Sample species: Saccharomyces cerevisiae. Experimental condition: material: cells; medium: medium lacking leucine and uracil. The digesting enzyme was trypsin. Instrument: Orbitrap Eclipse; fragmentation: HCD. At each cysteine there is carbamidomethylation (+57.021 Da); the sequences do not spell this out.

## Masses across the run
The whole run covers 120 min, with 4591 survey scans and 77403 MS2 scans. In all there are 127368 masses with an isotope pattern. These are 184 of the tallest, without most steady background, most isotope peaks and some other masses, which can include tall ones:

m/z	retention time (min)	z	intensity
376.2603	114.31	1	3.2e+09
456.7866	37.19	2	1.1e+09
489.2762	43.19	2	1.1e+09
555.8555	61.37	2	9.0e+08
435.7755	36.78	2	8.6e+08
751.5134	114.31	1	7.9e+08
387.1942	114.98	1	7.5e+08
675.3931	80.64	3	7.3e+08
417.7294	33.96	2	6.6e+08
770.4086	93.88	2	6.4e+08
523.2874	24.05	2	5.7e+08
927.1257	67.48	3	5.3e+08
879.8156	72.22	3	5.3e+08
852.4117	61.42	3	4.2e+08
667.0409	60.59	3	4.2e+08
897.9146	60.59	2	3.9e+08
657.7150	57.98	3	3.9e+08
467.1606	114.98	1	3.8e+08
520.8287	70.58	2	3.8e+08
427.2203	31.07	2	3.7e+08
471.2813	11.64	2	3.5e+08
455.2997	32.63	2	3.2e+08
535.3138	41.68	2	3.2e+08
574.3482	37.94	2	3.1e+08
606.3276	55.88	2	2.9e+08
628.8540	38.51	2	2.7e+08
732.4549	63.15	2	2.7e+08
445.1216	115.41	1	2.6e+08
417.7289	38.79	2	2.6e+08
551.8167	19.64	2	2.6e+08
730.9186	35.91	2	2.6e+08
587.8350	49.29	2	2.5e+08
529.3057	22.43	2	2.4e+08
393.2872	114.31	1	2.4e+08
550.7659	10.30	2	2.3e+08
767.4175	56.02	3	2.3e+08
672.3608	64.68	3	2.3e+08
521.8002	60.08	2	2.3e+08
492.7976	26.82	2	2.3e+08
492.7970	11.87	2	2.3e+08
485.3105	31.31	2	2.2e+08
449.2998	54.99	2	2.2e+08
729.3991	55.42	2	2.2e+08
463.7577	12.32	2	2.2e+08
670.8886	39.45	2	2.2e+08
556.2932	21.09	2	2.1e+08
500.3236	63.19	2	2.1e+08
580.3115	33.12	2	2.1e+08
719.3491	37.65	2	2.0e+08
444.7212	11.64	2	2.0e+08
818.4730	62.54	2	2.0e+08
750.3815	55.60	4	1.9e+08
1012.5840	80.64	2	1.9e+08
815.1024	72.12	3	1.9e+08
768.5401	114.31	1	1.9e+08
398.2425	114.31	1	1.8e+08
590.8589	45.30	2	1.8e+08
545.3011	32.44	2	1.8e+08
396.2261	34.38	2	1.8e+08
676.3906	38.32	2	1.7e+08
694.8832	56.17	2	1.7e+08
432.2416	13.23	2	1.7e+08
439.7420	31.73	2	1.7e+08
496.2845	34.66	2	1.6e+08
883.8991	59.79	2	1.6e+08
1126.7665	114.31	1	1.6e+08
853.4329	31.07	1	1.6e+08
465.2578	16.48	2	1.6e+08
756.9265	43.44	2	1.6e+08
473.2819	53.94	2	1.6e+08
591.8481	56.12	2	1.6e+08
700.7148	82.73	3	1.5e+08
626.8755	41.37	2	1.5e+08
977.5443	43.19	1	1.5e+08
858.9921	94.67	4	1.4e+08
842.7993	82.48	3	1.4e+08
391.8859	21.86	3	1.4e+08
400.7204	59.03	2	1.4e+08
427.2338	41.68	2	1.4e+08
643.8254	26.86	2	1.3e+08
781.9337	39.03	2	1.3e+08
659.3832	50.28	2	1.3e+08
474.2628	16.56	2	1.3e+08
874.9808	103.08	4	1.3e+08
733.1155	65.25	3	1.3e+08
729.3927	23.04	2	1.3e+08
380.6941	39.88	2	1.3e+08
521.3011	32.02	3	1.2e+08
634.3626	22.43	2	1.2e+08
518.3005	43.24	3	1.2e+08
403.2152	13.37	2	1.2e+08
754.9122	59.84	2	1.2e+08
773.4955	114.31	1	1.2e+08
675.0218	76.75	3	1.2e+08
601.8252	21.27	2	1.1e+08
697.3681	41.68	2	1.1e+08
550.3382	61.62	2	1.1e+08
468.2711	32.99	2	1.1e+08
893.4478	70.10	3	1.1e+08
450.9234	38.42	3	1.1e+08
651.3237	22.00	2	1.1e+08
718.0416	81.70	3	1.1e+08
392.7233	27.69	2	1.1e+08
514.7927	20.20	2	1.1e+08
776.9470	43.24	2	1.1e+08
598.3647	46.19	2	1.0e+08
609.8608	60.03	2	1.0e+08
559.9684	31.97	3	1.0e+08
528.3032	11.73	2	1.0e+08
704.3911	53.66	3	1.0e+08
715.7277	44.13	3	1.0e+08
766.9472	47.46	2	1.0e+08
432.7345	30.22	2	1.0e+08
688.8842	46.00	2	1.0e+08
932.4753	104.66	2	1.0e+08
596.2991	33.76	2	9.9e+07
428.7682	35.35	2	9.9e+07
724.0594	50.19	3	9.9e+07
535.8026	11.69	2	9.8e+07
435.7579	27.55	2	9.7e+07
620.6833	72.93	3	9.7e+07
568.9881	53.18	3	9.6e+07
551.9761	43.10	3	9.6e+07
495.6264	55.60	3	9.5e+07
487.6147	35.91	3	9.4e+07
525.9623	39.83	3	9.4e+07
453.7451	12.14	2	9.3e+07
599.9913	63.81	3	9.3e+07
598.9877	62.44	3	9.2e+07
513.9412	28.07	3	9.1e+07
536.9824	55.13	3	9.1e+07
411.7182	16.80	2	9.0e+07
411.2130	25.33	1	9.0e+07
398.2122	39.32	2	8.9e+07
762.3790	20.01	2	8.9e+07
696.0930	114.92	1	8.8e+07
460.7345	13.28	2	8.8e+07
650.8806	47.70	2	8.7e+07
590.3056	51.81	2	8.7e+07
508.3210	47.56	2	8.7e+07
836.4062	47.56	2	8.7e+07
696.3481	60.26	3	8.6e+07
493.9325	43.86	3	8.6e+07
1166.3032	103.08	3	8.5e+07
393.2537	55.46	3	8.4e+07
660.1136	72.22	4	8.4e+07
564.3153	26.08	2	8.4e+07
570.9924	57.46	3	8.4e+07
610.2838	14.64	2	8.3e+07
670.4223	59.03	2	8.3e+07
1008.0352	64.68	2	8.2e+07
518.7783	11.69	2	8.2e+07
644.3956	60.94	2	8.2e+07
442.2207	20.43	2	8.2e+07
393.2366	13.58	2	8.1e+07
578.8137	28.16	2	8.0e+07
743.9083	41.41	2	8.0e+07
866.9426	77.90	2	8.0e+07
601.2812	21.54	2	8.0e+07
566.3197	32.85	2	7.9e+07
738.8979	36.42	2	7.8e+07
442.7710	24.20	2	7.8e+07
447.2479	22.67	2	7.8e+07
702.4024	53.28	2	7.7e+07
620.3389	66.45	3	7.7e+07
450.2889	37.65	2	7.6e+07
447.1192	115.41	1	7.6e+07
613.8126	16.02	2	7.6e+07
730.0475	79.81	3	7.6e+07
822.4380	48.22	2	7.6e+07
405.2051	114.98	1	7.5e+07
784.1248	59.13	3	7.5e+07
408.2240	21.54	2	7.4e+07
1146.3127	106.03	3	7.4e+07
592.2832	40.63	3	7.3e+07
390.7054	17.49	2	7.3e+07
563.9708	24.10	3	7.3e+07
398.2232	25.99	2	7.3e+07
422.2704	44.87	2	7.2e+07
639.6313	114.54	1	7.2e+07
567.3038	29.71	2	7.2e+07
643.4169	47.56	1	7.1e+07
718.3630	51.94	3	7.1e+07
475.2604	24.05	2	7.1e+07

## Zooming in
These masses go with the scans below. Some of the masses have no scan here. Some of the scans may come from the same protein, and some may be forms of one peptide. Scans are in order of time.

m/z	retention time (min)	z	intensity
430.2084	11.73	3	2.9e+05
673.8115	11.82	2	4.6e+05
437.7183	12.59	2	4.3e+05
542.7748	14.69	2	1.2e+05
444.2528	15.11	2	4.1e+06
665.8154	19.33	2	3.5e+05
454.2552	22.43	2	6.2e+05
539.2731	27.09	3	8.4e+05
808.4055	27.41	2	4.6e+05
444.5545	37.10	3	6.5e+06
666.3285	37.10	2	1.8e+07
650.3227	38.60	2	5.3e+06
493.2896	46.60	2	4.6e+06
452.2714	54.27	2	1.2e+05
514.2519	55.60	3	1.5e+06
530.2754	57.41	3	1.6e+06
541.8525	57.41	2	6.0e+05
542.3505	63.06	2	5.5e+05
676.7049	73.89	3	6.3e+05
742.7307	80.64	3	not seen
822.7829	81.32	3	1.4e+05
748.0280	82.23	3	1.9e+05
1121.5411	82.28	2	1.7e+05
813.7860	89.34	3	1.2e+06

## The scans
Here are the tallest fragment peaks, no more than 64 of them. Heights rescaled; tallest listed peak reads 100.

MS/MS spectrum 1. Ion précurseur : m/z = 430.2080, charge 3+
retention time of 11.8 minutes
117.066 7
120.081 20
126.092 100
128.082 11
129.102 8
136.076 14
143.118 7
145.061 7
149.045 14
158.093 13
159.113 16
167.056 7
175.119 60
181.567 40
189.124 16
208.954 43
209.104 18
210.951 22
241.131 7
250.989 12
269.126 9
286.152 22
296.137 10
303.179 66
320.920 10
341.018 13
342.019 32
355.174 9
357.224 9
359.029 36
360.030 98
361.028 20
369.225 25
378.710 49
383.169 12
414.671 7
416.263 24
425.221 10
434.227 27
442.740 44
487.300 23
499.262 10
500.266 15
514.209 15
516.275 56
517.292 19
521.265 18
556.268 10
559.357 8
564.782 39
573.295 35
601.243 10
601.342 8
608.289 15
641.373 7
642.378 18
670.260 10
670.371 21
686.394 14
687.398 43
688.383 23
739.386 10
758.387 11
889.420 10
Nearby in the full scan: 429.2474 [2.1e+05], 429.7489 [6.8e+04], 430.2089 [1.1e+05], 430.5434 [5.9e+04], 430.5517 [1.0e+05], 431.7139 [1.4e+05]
Top hit: SSAHMSSNAIQR
How sure: secure
Other contenders: none close
From: Cell division control protein 10 (CDC10, P25342)
Peak identities: 158.093: y1-NH3 | 175.119: y1 | 286.152: y2-NH3 | 296.137: SAH internal | 303.179: y2 | 355.174: a4 | 383.169: b4 | 416.263: y3 | 487.300: y4 | 514.209: b5 | 601.243: b6 | 601.342: y5 | 670.260: b7-H2O | 670.371: y6-H2O | 758.387: y7-NH3 | 889.420: y8-NH3

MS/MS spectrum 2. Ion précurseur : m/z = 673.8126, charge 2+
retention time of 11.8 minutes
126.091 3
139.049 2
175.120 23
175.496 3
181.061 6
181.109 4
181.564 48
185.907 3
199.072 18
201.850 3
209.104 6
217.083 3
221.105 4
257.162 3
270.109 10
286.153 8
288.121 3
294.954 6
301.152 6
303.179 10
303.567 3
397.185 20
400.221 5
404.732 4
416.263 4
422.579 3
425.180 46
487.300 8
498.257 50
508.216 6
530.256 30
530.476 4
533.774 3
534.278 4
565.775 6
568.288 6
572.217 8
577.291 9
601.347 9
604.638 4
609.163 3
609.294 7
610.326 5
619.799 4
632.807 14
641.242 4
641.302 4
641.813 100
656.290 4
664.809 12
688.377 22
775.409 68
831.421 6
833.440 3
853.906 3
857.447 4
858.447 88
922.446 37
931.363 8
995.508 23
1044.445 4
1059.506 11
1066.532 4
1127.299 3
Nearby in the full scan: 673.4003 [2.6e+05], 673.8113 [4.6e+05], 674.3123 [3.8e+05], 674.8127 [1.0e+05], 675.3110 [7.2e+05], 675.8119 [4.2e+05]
Compared with scan 1, this peptide measures about 58.01 Da heavier. The peaks in common include scan 1's y1, y2, y3, y4 and y5. Moved by the same mass: that scan's b5 to 572.217.
Top hit: (ac)-SSAHM(ox)SSNAIQR
How sure: probable
Other contenders: none close
From: Cell division control protein 10 (CDC10, P25342)
Peak identities: 175.120: y1 | 181.109: AH-CO internal | 199.072: b2-H2O | 209.104: AH internal | 217.083: b2 | 270.109: b3-H2O | 286.153: y2-NH3 | 288.121: b3 | 303.179: y2 | 397.185: a4 | 416.263: y3 | 425.180: b4 | 487.300: y4 | 498.257: y9-CH4SO(2+) | 508.216: b5-CH4SO | 530.256: y9(2+) | 533.774: y10-CH4SO(2+) | 534.278: y10-CH4SO(2+)+i | 565.775: y10(2+) | 572.217: b5 | 577.291: y11-CH4SO(2+) | 601.347: y5 | 609.294: y11(2+) | 641.242: b6-H2O | 641.813: prec-CH4SO(2+) | 664.809: prec-H2O(2+) | 688.377: y6 | 775.409: y7 | 858.447: y8-CH4SO | 922.446: y8 | 931.363: b9 | 995.508: y9-CH4SO | 1044.445: b10 | 1059.506: y9

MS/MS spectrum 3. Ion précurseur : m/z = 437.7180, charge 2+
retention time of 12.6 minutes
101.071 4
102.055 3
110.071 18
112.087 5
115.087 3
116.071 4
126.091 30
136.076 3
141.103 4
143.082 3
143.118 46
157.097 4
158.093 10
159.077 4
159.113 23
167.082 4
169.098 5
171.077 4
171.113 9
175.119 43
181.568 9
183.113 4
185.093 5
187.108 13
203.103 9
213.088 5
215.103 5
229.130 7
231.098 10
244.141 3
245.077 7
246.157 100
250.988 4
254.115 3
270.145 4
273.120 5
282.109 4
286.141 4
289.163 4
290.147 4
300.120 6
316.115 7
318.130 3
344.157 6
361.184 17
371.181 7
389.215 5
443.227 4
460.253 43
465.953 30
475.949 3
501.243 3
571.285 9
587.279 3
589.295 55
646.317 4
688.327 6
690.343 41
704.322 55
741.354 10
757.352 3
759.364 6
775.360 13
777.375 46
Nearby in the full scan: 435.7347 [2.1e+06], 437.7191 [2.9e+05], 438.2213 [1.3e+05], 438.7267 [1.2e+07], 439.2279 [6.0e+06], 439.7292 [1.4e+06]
Top hit: AVDEAVDR
How sure: probable
Other contenders: none close
From: Protein transport protein SEC20 (SEC20, P28791)
Peak identities: 102.055: E immonium | 112.087: R-NH3 immonium | 143.118: a2 | 158.093: y1-NH3 | 171.113: b2 | 175.119: y1 | 273.120: y2-NH3 | 286.141: b3 | 290.147: y2 | 316.115: DEA internal | 389.215: y3 | 443.227: y4-NH3 | 460.253: y4 | 571.285: y5-H2O | 589.295: y5 | 704.322: y6

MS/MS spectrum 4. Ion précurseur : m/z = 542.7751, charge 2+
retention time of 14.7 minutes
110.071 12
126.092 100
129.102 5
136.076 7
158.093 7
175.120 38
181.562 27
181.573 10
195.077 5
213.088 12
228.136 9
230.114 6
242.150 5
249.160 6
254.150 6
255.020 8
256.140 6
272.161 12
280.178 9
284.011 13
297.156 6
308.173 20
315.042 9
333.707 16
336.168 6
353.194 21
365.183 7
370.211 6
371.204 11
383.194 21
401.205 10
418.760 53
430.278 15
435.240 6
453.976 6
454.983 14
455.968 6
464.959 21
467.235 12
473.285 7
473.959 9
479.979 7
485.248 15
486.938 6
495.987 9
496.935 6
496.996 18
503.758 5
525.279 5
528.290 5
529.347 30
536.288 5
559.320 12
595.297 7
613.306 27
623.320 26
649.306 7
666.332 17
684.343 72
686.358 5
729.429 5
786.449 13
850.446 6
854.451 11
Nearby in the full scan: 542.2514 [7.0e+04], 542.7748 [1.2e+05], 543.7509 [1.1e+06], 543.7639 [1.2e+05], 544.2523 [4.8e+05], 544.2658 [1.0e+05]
Top hit: none found

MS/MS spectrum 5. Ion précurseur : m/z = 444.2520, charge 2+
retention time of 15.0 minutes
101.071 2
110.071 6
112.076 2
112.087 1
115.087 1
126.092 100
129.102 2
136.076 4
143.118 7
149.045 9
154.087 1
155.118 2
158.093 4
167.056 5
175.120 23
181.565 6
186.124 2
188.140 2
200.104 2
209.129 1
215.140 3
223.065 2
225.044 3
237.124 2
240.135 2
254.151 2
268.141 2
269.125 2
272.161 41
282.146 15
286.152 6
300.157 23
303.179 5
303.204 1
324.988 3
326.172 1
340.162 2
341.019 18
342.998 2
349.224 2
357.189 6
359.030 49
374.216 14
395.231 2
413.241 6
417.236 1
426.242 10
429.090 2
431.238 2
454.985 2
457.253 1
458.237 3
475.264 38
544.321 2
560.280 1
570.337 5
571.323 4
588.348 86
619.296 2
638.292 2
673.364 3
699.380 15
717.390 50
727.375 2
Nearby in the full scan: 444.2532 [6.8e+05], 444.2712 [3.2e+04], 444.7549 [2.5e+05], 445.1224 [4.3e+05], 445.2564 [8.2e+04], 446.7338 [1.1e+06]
Top hit: K(ac)ELTAQR
How sure: secure
Other contenders: none close
From: Cell division control protein 10 (CDC10, P25342)
Peak identities: 101.071: Q immonium | 112.087: R-NH3 immonium | 126.092: K(ac)-NH3 immonium | 143.118: a1 | 158.093: y1-NH3 | 175.120: y1 | 200.104: AQ internal | 215.140: LT internal | 272.161: a2 | 282.146: b2-H2O | 286.152: y2-NH3 | 300.157: b2 | 303.179: y2 | 374.216: y3 | 395.231: b3-H2O | 413.241: b3 | 457.253: y4-H2O | 458.237: y4-NH3 | 475.264: y4 | 570.337: y5-H2O | 571.323: y5-NH3 | 588.348: y5 | 699.380: y6-H2O | 717.390: y6

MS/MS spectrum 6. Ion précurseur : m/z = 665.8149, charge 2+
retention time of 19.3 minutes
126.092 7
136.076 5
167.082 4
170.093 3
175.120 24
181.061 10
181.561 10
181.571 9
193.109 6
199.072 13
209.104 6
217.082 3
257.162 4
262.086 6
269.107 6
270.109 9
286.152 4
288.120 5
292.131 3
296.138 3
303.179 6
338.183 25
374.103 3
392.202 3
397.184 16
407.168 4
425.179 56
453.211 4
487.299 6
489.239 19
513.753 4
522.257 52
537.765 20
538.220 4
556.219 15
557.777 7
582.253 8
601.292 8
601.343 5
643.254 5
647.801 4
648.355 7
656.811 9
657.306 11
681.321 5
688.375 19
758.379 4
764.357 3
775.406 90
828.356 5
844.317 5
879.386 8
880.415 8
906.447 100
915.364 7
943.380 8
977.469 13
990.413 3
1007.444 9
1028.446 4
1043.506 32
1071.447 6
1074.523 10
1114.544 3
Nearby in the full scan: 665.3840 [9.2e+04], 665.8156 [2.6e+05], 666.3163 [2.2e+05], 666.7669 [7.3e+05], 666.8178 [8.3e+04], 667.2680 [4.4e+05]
Relative to scan 2, this peptide measures about 16.00 Da lighter. The peaks in common include scan 2's b3, b4, y1, y2, y4, y5, y6 and y7. Moved by the same mass: that scan's b5 to 556.219, b9 to 915.364, b10 to 1028.446, y8 to 906.447, y9 to 1043.506.
Top hit: (ac)-SSAHMSSNAIQR
How sure: probable
Other contenders: none close
From: Cell division control protein 10 (CDC10, P25342)
Peak identities: 175.120: y1 | 199.072: b2-H2O | 209.104: AH internal | 217.082: b2 | 269.107: HM internal | 270.109: b3-H2O | 286.152: y2-NH3 | 288.120: b3 | 296.138: SAH internal | 303.179: y2 | 397.184: a4 | 407.168: b4-H2O | 425.179: b4 | 487.299: y4 | 522.257: y9(2+) | 556.219: b5 | 557.777: y10(2+) | 601.292: y11(2+) | 601.343: y5 | 643.254: b6 | 656.811: prec-H2O(2+) | 657.306: prec-NH3(2+) | 688.375: y6 | 758.379: y7-NH3 | 775.406: y7 | 906.447: y8 | 915.364: b9 | 1028.446: b10 | 1043.506: y9 | 1114.544: y10

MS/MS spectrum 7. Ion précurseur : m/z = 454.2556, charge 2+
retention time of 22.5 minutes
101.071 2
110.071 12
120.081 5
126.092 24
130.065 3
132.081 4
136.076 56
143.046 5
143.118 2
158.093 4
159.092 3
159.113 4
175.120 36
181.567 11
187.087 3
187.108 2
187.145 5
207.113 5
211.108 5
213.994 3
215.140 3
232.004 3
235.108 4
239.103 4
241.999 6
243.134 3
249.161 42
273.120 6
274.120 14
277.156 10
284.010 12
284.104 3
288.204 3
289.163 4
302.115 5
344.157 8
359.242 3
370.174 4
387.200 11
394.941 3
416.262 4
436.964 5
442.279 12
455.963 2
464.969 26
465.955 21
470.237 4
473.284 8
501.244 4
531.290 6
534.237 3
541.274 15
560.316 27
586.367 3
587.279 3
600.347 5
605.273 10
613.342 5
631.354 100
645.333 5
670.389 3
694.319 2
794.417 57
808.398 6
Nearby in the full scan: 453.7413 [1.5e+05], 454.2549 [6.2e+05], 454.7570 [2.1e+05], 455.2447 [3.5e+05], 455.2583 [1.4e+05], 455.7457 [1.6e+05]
Top hit: IYASNAIR
How sure: secure
Other contenders: none close
From: Vacuolar protein-sorting-associated protein 46 (DID2, P69771)
Peak identities: 136.076: Y immonium | 158.093: y1-NH3 | 175.120: y1 | 207.113: YA-CO internal | 235.108: YA internal | 249.161: a2 | 273.120: ASN internal | 277.156: b2 | 288.204: y2 | 344.157: ASNA internal | 359.242: y3 | 473.284: y4 | 560.316: y5 | 613.342: y6-H2O | 631.354: y6 | 794.417: y7

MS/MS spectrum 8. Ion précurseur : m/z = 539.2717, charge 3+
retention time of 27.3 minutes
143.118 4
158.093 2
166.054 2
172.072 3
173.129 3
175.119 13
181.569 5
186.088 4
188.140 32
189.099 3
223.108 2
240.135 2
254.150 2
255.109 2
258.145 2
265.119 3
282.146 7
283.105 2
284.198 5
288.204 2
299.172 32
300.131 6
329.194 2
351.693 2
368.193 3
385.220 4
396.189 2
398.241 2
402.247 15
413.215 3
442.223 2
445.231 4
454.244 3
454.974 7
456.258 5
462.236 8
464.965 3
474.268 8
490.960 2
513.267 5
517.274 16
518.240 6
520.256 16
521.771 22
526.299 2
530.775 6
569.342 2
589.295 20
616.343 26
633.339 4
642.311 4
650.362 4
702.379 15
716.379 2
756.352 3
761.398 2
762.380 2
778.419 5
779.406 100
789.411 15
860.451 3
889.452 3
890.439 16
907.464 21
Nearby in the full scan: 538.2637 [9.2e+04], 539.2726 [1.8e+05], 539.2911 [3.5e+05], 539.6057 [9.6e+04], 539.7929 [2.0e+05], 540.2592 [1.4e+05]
Top hit: LK(ac)NDENASLDK(ac)ER
How sure: probable
Other contenders: none close
From: Uncharacterized protein YLR287C (YLR287C, Q05881)
Peak identities: 143.118: K(ac) immonium | 158.093: y1-NH3 | 175.119: y1 | 284.198: b2 | 351.693: y5(2+) | 398.241: b3 | 456.258: y3-H2O | 474.268: y3 | 513.267: b4 | 589.295: y4 | 642.311: b5 | 702.379: y5 | 756.352: b6 | 789.411: y6 | 860.451: y7

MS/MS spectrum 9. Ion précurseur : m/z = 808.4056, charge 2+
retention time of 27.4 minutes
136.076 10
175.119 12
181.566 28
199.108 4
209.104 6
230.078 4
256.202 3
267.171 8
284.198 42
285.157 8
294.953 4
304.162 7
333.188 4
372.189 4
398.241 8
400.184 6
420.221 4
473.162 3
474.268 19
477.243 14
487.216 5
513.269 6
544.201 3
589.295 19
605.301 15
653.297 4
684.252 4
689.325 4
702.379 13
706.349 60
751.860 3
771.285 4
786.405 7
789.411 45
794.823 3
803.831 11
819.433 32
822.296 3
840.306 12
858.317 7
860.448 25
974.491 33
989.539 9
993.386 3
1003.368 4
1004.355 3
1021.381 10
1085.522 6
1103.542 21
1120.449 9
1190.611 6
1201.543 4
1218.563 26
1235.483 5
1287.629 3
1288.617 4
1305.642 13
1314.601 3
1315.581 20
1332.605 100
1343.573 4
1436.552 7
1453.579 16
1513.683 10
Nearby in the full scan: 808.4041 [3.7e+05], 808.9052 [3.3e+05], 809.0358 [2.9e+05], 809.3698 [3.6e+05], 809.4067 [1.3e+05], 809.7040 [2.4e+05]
The same neutral mass as scan 8, at another charge and at about the same time. The peaks in common include that scan's b3, b4, y1, y3, y4, y5, y6 and y7.
Top hit: LK(ac)NDENASLDK(ac)ER
How sure: probable
Other contenders: none close
From: Uncharacterized protein YLR287C (YLR287C, Q05881)
Peak identities: 175.119: y1 | 230.078: ND internal | 256.202: a2 | 267.171: b2-NH3 | 284.198: b2 | 285.157: K(ac)N internal | 304.162: y2 | 398.241: b3 | 400.184: K(ac)ND internal | 473.162: NDEN internal | 474.268: y3 | 513.269: b4 | 589.295: y4 | 702.379: y5 | 751.860: y12(2+) | 789.411: y6 | 860.448: y7 | 974.491: y8 | 1085.522: y9-H2O | 1103.542: y9 | 1201.543: y10-NH3 | 1218.563: y10 | 1314.601: y11-H2O | 1315.581: y11-NH3 | 1332.605: y11

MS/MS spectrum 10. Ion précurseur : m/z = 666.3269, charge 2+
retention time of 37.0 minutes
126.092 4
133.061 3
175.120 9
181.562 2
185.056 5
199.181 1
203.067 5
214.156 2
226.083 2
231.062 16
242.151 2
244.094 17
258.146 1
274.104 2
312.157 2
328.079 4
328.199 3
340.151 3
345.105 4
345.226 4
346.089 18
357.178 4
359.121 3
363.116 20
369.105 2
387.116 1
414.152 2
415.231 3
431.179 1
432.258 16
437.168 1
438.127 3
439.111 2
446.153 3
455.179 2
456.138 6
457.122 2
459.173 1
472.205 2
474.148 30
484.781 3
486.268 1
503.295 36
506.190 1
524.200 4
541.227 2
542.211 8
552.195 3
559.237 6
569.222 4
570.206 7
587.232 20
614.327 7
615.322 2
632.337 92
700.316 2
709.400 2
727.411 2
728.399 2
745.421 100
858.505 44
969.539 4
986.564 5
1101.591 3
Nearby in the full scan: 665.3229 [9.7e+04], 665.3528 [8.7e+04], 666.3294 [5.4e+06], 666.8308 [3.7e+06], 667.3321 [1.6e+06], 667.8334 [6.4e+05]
Top hit: DDDQLIEASK(ac)R
How sure: secure
Other contenders: none close
From: Aromatic amino acid aminotransferase 2 (ARO9, P38840)
Peak identities: 126.092: K(ac)-NH3 immonium | 175.120: y1 | 203.067: a2 | 214.156: QL-CO internal | 231.062: b2 | 242.151: QL internal | 244.094: DQ internal | 258.146: SK(ac) internal | 328.079: b3-H2O | 328.199: y2-NH3 | 345.226: y2 | 346.089: b3 | 357.178: DQL internal | 359.121: DDQ internal | 415.231: y3-NH3 | 432.258: y3 | 446.153: a4 | 456.138: b4-H2O | 457.122: b4-NH3 | 472.205: DDQL internal | 474.148: b4 | 484.781: y8-H2O(2+) | 486.268: y4-NH3 | 503.295: y4 | 559.237: a5 | 569.222: b5-H2O | 570.206: b5-NH3 | 587.232: b5 | 614.327: y5-H2O | 632.337: y5 | 700.316: b6 | 727.411: y6-H2O | 728.399: y6-NH3 | 745.421: y6 | 858.505: y7 | 969.539: y8-NH3 | 986.564: y8 | 1101.591: y9

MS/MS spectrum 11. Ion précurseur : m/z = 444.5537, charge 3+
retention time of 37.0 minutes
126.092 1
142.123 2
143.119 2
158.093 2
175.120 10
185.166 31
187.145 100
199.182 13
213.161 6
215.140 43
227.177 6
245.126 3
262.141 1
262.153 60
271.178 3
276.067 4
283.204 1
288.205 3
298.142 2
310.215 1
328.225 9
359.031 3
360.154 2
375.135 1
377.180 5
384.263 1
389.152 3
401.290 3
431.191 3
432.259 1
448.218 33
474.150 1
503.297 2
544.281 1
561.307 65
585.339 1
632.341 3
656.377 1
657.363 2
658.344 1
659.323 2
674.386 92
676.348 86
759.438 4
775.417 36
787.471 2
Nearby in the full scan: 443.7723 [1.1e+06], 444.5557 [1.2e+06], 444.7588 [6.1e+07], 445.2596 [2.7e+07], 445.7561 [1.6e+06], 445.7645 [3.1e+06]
Same neutral mass as scan 10, at another charge and at about the same time. The peaks in common include that scan's b4, y1, y3, y4 and y5.
Top hit: DDDQLIEASK(ac)R
How sure: favoured
Other contenders: DDDQLIEAK(ac)SR, outside chance
From: Aromatic amino acid aminotransferase 2 (ARO9, P38840), if the peptide is right
Peak identities for the leading candidate: 126.092: K(ac)-NH3 immonium | 143.119: K(ac) immonium | 158.093: y1-NH3 | 175.120: y1 | 432.259: y3 | 474.150: b4 | 503.297: y4 | 632.341: y5

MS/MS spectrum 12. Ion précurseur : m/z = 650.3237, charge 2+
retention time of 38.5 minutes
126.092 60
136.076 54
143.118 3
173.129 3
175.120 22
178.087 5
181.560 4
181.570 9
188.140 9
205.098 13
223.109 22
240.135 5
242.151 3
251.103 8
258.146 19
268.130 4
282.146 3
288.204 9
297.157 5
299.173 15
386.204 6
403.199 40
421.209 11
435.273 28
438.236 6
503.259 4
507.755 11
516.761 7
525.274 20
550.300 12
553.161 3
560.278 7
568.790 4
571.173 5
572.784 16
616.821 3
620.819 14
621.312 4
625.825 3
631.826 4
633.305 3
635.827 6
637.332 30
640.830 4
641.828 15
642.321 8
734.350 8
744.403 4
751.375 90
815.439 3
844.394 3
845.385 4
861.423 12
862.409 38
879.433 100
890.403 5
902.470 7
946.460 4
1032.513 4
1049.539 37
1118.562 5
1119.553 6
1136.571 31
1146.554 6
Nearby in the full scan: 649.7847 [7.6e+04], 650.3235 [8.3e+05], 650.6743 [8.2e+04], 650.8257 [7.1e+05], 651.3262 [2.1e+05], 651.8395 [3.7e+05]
Top hit: YSK(ac)QNSDFLR
How sure: secure
Other contenders: none close
From: Aromatic amino acid aminotransferase 2 (ARO9, P38840)
Peak identities: 126.092: K(ac)-NH3 immonium | 136.076: Y immonium | 143.118: K(ac) immonium | 175.120: y1 | 223.109: a2 | 240.135: SK(ac)-H2O internal | 251.103: b2 | 258.146: SK(ac) internal | 288.204: y2 | 299.173: K(ac)Q internal | 386.204: SK(ac)Q internal | 403.199: b3-H2O | 421.209: b3 | 435.273: y3 | 516.761: y8-NH3(2+) | 525.274: y8(2+) | 550.300: y4 | 560.278: y9-NH3(2+) | 568.790: y9(2+) | 637.332: y5 | 734.350: y6-NH3 | 751.375: y6 | 861.423: y7-H2O | 862.409: y7-NH3 | 879.433: y7 | 1032.513: y8-NH3 | 1049.539: y8 | 1118.562: y9-H2O | 1119.553: y9-NH3 | 1136.571: y9

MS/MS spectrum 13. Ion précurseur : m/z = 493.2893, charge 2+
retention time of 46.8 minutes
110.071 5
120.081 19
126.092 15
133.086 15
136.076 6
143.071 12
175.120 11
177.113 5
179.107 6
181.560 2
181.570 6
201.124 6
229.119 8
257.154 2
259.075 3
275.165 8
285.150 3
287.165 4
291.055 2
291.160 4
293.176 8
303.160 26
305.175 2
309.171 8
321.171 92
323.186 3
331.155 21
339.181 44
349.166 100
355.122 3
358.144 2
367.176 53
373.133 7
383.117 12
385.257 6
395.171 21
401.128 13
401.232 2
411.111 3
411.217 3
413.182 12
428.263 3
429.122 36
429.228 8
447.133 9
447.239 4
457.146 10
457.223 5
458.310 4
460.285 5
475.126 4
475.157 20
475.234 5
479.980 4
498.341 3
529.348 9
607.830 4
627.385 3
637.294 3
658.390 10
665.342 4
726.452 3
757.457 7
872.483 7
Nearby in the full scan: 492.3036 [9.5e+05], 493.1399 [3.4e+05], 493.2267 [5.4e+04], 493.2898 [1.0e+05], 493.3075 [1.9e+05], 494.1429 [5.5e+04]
Top hit: LDVEALK(ac)R
How sure: probable
Other contenders: none close
From: Cell division control protein 10 (CDC10, P25342)
Peak identities: 126.092: K(ac)-NH3 immonium | 175.120: y1 | 201.124: a2 | 229.119: b2 | 458.310: y3 | 529.348: y4 | 658.390: y5 | 757.457: y6 | 872.483: y7

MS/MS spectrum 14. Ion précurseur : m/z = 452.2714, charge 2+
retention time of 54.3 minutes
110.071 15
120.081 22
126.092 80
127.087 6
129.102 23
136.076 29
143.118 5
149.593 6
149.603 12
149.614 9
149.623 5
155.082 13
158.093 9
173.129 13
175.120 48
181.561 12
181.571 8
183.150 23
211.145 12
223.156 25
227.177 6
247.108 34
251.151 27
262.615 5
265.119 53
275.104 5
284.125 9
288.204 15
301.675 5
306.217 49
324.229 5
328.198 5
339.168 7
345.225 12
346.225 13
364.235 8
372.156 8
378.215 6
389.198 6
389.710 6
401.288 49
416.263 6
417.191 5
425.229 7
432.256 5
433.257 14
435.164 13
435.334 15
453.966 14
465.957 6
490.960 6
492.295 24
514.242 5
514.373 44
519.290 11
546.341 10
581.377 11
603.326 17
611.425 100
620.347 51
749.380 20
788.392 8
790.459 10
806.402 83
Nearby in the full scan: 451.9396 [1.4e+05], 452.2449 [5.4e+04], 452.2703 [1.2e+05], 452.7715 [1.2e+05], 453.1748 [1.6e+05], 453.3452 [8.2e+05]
Top hit: unassigned

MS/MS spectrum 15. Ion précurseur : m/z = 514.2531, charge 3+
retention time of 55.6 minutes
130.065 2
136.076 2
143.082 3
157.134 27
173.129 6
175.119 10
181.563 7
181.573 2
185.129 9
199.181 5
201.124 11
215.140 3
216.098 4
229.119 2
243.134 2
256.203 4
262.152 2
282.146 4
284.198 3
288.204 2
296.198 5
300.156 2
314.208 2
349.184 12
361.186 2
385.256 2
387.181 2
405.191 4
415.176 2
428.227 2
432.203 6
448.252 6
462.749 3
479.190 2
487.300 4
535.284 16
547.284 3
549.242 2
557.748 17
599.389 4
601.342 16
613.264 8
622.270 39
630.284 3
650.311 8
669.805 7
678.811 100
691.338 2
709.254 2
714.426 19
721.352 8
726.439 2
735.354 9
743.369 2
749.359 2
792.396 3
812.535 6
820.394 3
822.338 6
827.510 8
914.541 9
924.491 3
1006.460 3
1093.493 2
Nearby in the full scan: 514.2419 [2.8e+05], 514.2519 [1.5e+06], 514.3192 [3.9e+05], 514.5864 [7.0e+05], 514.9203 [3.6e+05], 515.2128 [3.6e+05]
Top hit: none found

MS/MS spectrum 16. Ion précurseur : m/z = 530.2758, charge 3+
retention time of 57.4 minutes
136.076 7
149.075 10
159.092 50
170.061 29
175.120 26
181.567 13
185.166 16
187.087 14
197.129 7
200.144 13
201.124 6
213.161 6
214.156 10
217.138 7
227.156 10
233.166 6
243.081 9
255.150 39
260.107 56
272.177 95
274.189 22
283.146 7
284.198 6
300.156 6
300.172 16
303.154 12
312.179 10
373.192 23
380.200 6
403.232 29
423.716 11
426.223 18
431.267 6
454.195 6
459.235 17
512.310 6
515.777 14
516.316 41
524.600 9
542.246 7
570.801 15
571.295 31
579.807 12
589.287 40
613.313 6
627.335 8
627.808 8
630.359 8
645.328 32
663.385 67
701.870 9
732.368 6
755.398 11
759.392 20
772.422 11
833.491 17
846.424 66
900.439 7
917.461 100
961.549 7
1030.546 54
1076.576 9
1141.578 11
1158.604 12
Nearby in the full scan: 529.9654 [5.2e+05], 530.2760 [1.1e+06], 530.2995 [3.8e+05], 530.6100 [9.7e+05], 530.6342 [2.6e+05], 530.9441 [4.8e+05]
Top hit: WIMQIASK(ac)YNHR
How sure: secure
Other contenders: none close
From: Aromatic amino acid aminotransferase 2 (ARO9, P38840)
Peak identities: 136.076: Y immonium | 159.092: W immonium | 175.120: y1 | 260.107: MQ internal | 272.177: a2 | 300.172: b2 | 312.179: y2 | 373.192: IMQ internal | 380.200: y5(2+) | 423.716: y6(2+) | 426.223: y3 | 459.235: y7(2+) | 515.777: y8(2+) | 524.600: prec-NH3(3+) | 542.246: b4-NH3 | 570.801: y9-H2O(2+) | 571.295: y9-NH3(2+) | 579.807: y9(2+) | 589.287: y4 | 645.328: y10(2+) | 701.870: y11(2+) | 759.392: y5 | 846.424: y6 | 900.439: y7-NH3 | 917.461: y7 | 1030.546: y8 | 1141.578: y9-NH3 | 1158.604: y9

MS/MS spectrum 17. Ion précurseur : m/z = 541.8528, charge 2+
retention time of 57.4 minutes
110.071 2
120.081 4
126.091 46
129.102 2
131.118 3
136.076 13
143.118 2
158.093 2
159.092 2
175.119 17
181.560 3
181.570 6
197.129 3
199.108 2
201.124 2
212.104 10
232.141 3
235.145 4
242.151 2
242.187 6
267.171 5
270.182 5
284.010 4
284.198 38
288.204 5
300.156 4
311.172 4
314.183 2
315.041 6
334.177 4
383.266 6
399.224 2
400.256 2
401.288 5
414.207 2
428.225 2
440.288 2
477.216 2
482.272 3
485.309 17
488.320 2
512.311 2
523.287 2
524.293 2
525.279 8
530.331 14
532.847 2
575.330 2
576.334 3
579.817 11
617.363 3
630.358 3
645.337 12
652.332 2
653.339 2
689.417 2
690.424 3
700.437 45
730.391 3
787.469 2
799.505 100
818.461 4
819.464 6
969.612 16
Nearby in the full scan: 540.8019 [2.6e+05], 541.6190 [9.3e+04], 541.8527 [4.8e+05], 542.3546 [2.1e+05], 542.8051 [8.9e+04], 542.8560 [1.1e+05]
Top hit: LK(ac)VK(ac)EILR
How sure: probable
Other contenders: none close
From: Protein transport protein SEC20 (SEC20, P28791)
Peak identities: 126.091: K(ac)-NH3 immonium | 143.118: K(ac) immonium | 158.093: y1-NH3 | 175.119: y1 | 242.187: K(ac)V-CO internal | 267.171: b2-NH3 | 270.182: K(ac)V internal | 284.198: b2 | 288.204: y2 | 300.156: K(ac)E internal | 383.266: b3 | 399.224: VK(ac)E internal | 400.256: y6(2+) | 401.288: y3 | 440.288: K(ac)VK(ac) internal | 485.309: y7(2+) | 512.311: VK(ac)EI internal | 530.331: y4 | 532.847: prec-H2O(2+) | 700.437: y5 | 799.505: y6 | 969.612: y7

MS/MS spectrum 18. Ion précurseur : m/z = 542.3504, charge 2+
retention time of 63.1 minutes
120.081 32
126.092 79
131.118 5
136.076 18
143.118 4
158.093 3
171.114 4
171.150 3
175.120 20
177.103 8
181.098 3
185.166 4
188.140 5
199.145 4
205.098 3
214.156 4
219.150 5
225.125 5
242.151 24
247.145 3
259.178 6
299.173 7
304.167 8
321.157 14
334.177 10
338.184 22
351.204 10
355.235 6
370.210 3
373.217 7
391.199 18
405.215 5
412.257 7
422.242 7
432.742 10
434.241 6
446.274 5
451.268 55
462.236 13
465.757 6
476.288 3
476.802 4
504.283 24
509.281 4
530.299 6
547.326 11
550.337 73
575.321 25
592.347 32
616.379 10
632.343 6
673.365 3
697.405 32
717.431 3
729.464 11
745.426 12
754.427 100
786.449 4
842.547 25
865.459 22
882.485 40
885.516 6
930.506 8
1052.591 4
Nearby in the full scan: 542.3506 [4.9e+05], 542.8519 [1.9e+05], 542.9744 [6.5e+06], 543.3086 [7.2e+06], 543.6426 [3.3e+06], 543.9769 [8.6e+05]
Top hit: LQLLK(ac)LASR
How sure: probable
Other contenders: none close
From: Vacuolar protein-sorting-associated protein 46 (DID2, P69771)
Peak identities: 126.092: K(ac)-NH3 immonium | 143.118: K(ac) immonium | 158.093: y1-NH3 | 175.120: y1 | 214.156: a2 | 225.125: b2-NH3 | 242.151: b2 | 355.235: b3 | 446.274: y4 | 476.802: y8-H2O(2+) | 616.379: y5 | 729.464: y6 | 842.547: y7

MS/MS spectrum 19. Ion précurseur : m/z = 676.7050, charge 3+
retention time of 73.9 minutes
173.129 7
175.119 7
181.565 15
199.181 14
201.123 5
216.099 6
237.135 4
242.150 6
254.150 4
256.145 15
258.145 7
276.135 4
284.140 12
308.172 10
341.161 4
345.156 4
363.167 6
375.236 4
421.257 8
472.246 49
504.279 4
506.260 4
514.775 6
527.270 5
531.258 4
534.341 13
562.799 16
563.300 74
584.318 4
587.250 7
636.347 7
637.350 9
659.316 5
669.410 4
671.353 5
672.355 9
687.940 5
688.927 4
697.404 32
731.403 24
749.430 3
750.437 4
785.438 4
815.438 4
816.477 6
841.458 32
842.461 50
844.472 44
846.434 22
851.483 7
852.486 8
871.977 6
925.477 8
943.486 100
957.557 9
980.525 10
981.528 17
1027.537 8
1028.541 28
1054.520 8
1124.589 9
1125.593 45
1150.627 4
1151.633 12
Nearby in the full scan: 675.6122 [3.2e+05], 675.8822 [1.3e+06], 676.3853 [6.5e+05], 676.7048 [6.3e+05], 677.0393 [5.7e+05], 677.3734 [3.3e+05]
Top hit: VHAILYFLQPNGK(carb)ELSR
How sure: probable
Other contenders: none close
From: Cell division control protein 10 (CDC10, P25342)
Peak identities: 175.119: y1 | 237.135: b2 | 308.172: b3 | 375.236: y3 | 421.257: b4 | 504.279: y4 | 534.341: b5 | 669.410: a6 | 697.404: b6 | 816.477: a7 | 844.472: b7 | 957.557: b8 | 1054.520: y9-NH3

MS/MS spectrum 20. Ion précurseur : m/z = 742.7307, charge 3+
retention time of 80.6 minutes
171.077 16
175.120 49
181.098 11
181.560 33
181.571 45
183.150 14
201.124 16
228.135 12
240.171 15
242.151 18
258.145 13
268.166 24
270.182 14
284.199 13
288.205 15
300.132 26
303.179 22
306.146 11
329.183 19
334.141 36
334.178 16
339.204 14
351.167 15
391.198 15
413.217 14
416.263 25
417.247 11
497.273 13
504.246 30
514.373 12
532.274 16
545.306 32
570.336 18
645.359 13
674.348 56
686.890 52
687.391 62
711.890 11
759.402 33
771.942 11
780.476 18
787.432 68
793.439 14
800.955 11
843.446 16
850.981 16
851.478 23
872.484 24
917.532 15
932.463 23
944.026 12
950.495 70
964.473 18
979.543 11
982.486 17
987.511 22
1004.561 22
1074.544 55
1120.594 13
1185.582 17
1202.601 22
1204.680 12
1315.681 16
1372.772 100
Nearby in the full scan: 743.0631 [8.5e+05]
Top hit: GNQILQSGILQSDLNLDELR
How sure: secure
Other contenders: none close
From: Protein transport protein SEC20 (SEC20, P28791)
Peak identities: 175.120: y1 | 258.145: SGI internal | 284.199: GIL internal | 288.205: y2 | 300.132: b3 | 329.183: LQS internal | 413.217: b4 | 417.247: y3 | 532.274: y4 | 645.359: y5 | 759.402: y6 | 872.484: y7 | 987.511: y8 | 1074.544: y9 | 1185.582: y10-NH3 | 1202.601: y10 | 1315.681: y11

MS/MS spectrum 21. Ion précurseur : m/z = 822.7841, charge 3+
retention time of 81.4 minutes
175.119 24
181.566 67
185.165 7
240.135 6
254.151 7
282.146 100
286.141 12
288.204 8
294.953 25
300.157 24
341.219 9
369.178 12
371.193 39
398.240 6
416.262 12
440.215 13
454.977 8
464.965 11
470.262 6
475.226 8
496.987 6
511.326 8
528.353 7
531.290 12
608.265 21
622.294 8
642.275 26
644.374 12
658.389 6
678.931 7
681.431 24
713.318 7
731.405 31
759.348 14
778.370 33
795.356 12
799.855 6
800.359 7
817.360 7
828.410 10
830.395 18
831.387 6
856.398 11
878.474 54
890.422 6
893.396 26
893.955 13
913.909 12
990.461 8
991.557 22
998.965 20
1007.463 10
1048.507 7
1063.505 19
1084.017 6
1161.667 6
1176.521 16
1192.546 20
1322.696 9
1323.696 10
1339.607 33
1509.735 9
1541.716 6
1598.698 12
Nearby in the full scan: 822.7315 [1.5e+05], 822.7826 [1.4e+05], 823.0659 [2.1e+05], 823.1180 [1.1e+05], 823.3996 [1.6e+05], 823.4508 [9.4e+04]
Top hit: ILNK(ac)K(ac)PPAEDDK(ac)LFSLDQLR
How sure: probable
Other contenders: none close
From: ATP-dependent DNA helicase SRS2 (SRS2, P12954)
Peak identities: 175.119: y1 | 288.204: y2 | 341.219: b3 | 398.240: LNK(ac) internal | 416.262: y3 | 470.262: LDQL internal | 511.326: b4 | 531.290: y4 | 644.374: y5 | 681.431: b5 | 731.405: y6 | 878.474: y7 | 991.557: y8 | 1161.667: y9

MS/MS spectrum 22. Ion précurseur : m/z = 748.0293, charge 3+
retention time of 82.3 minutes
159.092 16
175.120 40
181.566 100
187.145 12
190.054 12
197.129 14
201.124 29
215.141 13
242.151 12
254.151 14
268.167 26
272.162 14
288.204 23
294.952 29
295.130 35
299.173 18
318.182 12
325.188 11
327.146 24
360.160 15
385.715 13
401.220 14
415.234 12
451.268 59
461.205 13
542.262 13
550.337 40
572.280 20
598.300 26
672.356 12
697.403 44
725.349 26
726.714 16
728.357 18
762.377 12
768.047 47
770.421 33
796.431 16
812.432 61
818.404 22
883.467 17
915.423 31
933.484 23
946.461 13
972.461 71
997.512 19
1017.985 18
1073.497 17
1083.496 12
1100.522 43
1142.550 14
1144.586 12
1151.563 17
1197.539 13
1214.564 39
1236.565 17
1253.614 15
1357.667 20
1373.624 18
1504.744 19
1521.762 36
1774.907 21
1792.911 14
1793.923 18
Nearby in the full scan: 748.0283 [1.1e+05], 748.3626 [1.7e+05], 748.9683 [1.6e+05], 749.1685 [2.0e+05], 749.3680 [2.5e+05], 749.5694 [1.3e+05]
Top hit: WSAINVEDINQCDFVYLR
How sure: secure
Other contenders: none close
From: Cell division control protein 10 (CDC10, P25342)
Peak identities: 159.092: W immonium | 175.120: y1 | 254.151: SAI-H2O internal | 272.162: SAI internal | 288.204: y2 | 299.173: AIN internal | 327.146: b3-H2O | 451.268: y3 | 550.337: y4 | 572.280: b5 | 697.403: y5 | 812.432: y6 | 915.423: b8 | 972.461: y7 | 1083.496: y8-NH3 | 1100.522: y8 | 1142.550: b10 | 1197.539: y9-NH3 | 1214.564: y9

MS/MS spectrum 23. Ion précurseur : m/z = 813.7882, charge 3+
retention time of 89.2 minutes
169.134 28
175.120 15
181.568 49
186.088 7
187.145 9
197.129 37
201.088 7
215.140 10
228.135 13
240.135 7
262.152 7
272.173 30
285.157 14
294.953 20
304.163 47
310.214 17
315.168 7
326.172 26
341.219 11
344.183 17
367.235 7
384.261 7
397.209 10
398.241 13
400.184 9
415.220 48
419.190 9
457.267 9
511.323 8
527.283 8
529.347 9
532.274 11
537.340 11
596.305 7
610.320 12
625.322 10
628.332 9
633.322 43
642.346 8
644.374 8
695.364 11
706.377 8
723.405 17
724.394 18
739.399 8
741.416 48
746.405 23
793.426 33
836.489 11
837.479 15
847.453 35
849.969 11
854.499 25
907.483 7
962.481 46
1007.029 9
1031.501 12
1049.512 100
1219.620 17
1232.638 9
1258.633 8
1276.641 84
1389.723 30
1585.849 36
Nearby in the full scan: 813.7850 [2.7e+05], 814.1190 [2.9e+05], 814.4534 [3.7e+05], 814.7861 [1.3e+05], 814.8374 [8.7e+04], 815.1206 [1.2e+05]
Top hit: LTEIANVIPVIGK(ac)SDTLTLDER
How sure: secure
Other contenders: none close
From: Cell division control protein 10 (CDC10, P25342)
Peak identities: 175.120: y1 | 186.088: AN internal | 187.145: a2 | 197.129: b2-H2O | 215.140: b2 | 228.135: GK(ac) internal | 285.157: ANV internal | 304.163: y2 | 310.214: VIP internal | 315.168: GK(ac)S internal | 326.172: b3-H2O | 341.219: IGK(ac) internal | 344.183: b3 | 367.235: PVIG internal | 398.241: IANV internal | 415.220: TEIA internal | 419.190: y3 | 457.267: b4 | 532.274: y4 | 537.340: PVIGK(ac) internal | 610.320: y10(2+) | 625.322: b6-NH3 | 633.322: y5 | 642.346: b6 | 695.364: y12(2+) | 723.405: b7-H2O | 724.394: b7-NH3 | 741.416: b7 | 746.405: y6 | 793.426: y14(2+) | 836.489: b8-H2O | 837.479: b8-NH3 | 847.453: y7 | 849.969: y15(2+) | 854.499: b8 | 962.481: y8 | 1031.501: y9-H2O | 1049.512: y9 | 1219.620: y10 | 1258.633: y11-H2O | 1276.641: y11 | 1389.723: y12 | 1585.849: y14

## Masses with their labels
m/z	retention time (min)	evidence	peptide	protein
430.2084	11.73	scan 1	SSAHMSSNAIQR	CDC10
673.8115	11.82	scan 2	(ac)-SSAHM(ox)SSNAIQR	CDC10
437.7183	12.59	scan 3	AVDEAVDR	SEC20
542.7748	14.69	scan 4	unassigned	-
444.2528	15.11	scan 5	K(ac)ELTAQR	CDC10
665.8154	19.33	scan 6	(ac)-SSAHMSSNAIQR	CDC10
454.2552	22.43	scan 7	IYASNAIR	DID2
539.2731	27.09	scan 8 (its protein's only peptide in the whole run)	LK(ac)NDENASLDK(ac)ER	YLR287C (rests on one peptide)
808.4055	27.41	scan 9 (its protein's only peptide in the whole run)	LK(ac)NDENASLDK(ac)ER	YLR287C (rests on one peptide)
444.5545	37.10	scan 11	DDDQLIEASK(ac)R (uncertain)	ARO9, if the peptide is right
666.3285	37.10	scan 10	DDDQLIEASK(ac)R	ARO9
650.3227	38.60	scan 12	YSK(ac)QNSDFLR	ARO9
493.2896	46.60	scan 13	LDVEALK(ac)R	CDC10
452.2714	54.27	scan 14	unassigned	-
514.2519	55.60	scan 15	unassigned	-
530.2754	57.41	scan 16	WIMQIASK(ac)YNHR	ARO9
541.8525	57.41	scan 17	LK(ac)VK(ac)EILR	SEC20
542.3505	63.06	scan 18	LQLLK(ac)LASR	DID2
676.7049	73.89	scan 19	VHAILYFLQPNGK(carb)ELSR	CDC10
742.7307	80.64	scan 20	GNQILQSGILQSDLNLDELR	SEC20
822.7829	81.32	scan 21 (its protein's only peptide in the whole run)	ILNK(ac)K(ac)PPAEDDK(ac)LFSLDQLR	SRS2 (rests on one peptide)
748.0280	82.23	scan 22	WSAINVEDINQCDFVYLR	CDC10
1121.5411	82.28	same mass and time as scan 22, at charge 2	WSAINVEDINQCDFVYLR	CDC10
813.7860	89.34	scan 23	LTEIANVIPVIGK(ac)SDTLTLDER	CDC10

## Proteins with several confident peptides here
- Scans 1, 2, 5, 6, 13, 19, 22 and 23: 6 peptides of Cell division control protein 10 (CDC10, P25342). These scans cover residues 128-134, 143-189, 255-272 and 311-322 of its 322 residues.
- Scans 3, 17 and 20: 3 peptides of Protein transport protein SEC20 (SEC20, P28791). These scans cover residues 143-150, 216-235 and 369-376 of its 383 residues.
- Scans 7 and 18: 2 peptides of Vacuolar protein-sorting-associated protein 46 (DID2, P69771). These scans cover residues 54-61 and 67-75 of its 204 residues.
- Scans 10, 12 and 16: 3 peptides of Aromatic amino acid aminotransferase 2 (ARO9, P38840). These scans cover residues 386-397, 472-481 and 489-499 of its 513 residues. Scan 11 may belong here too.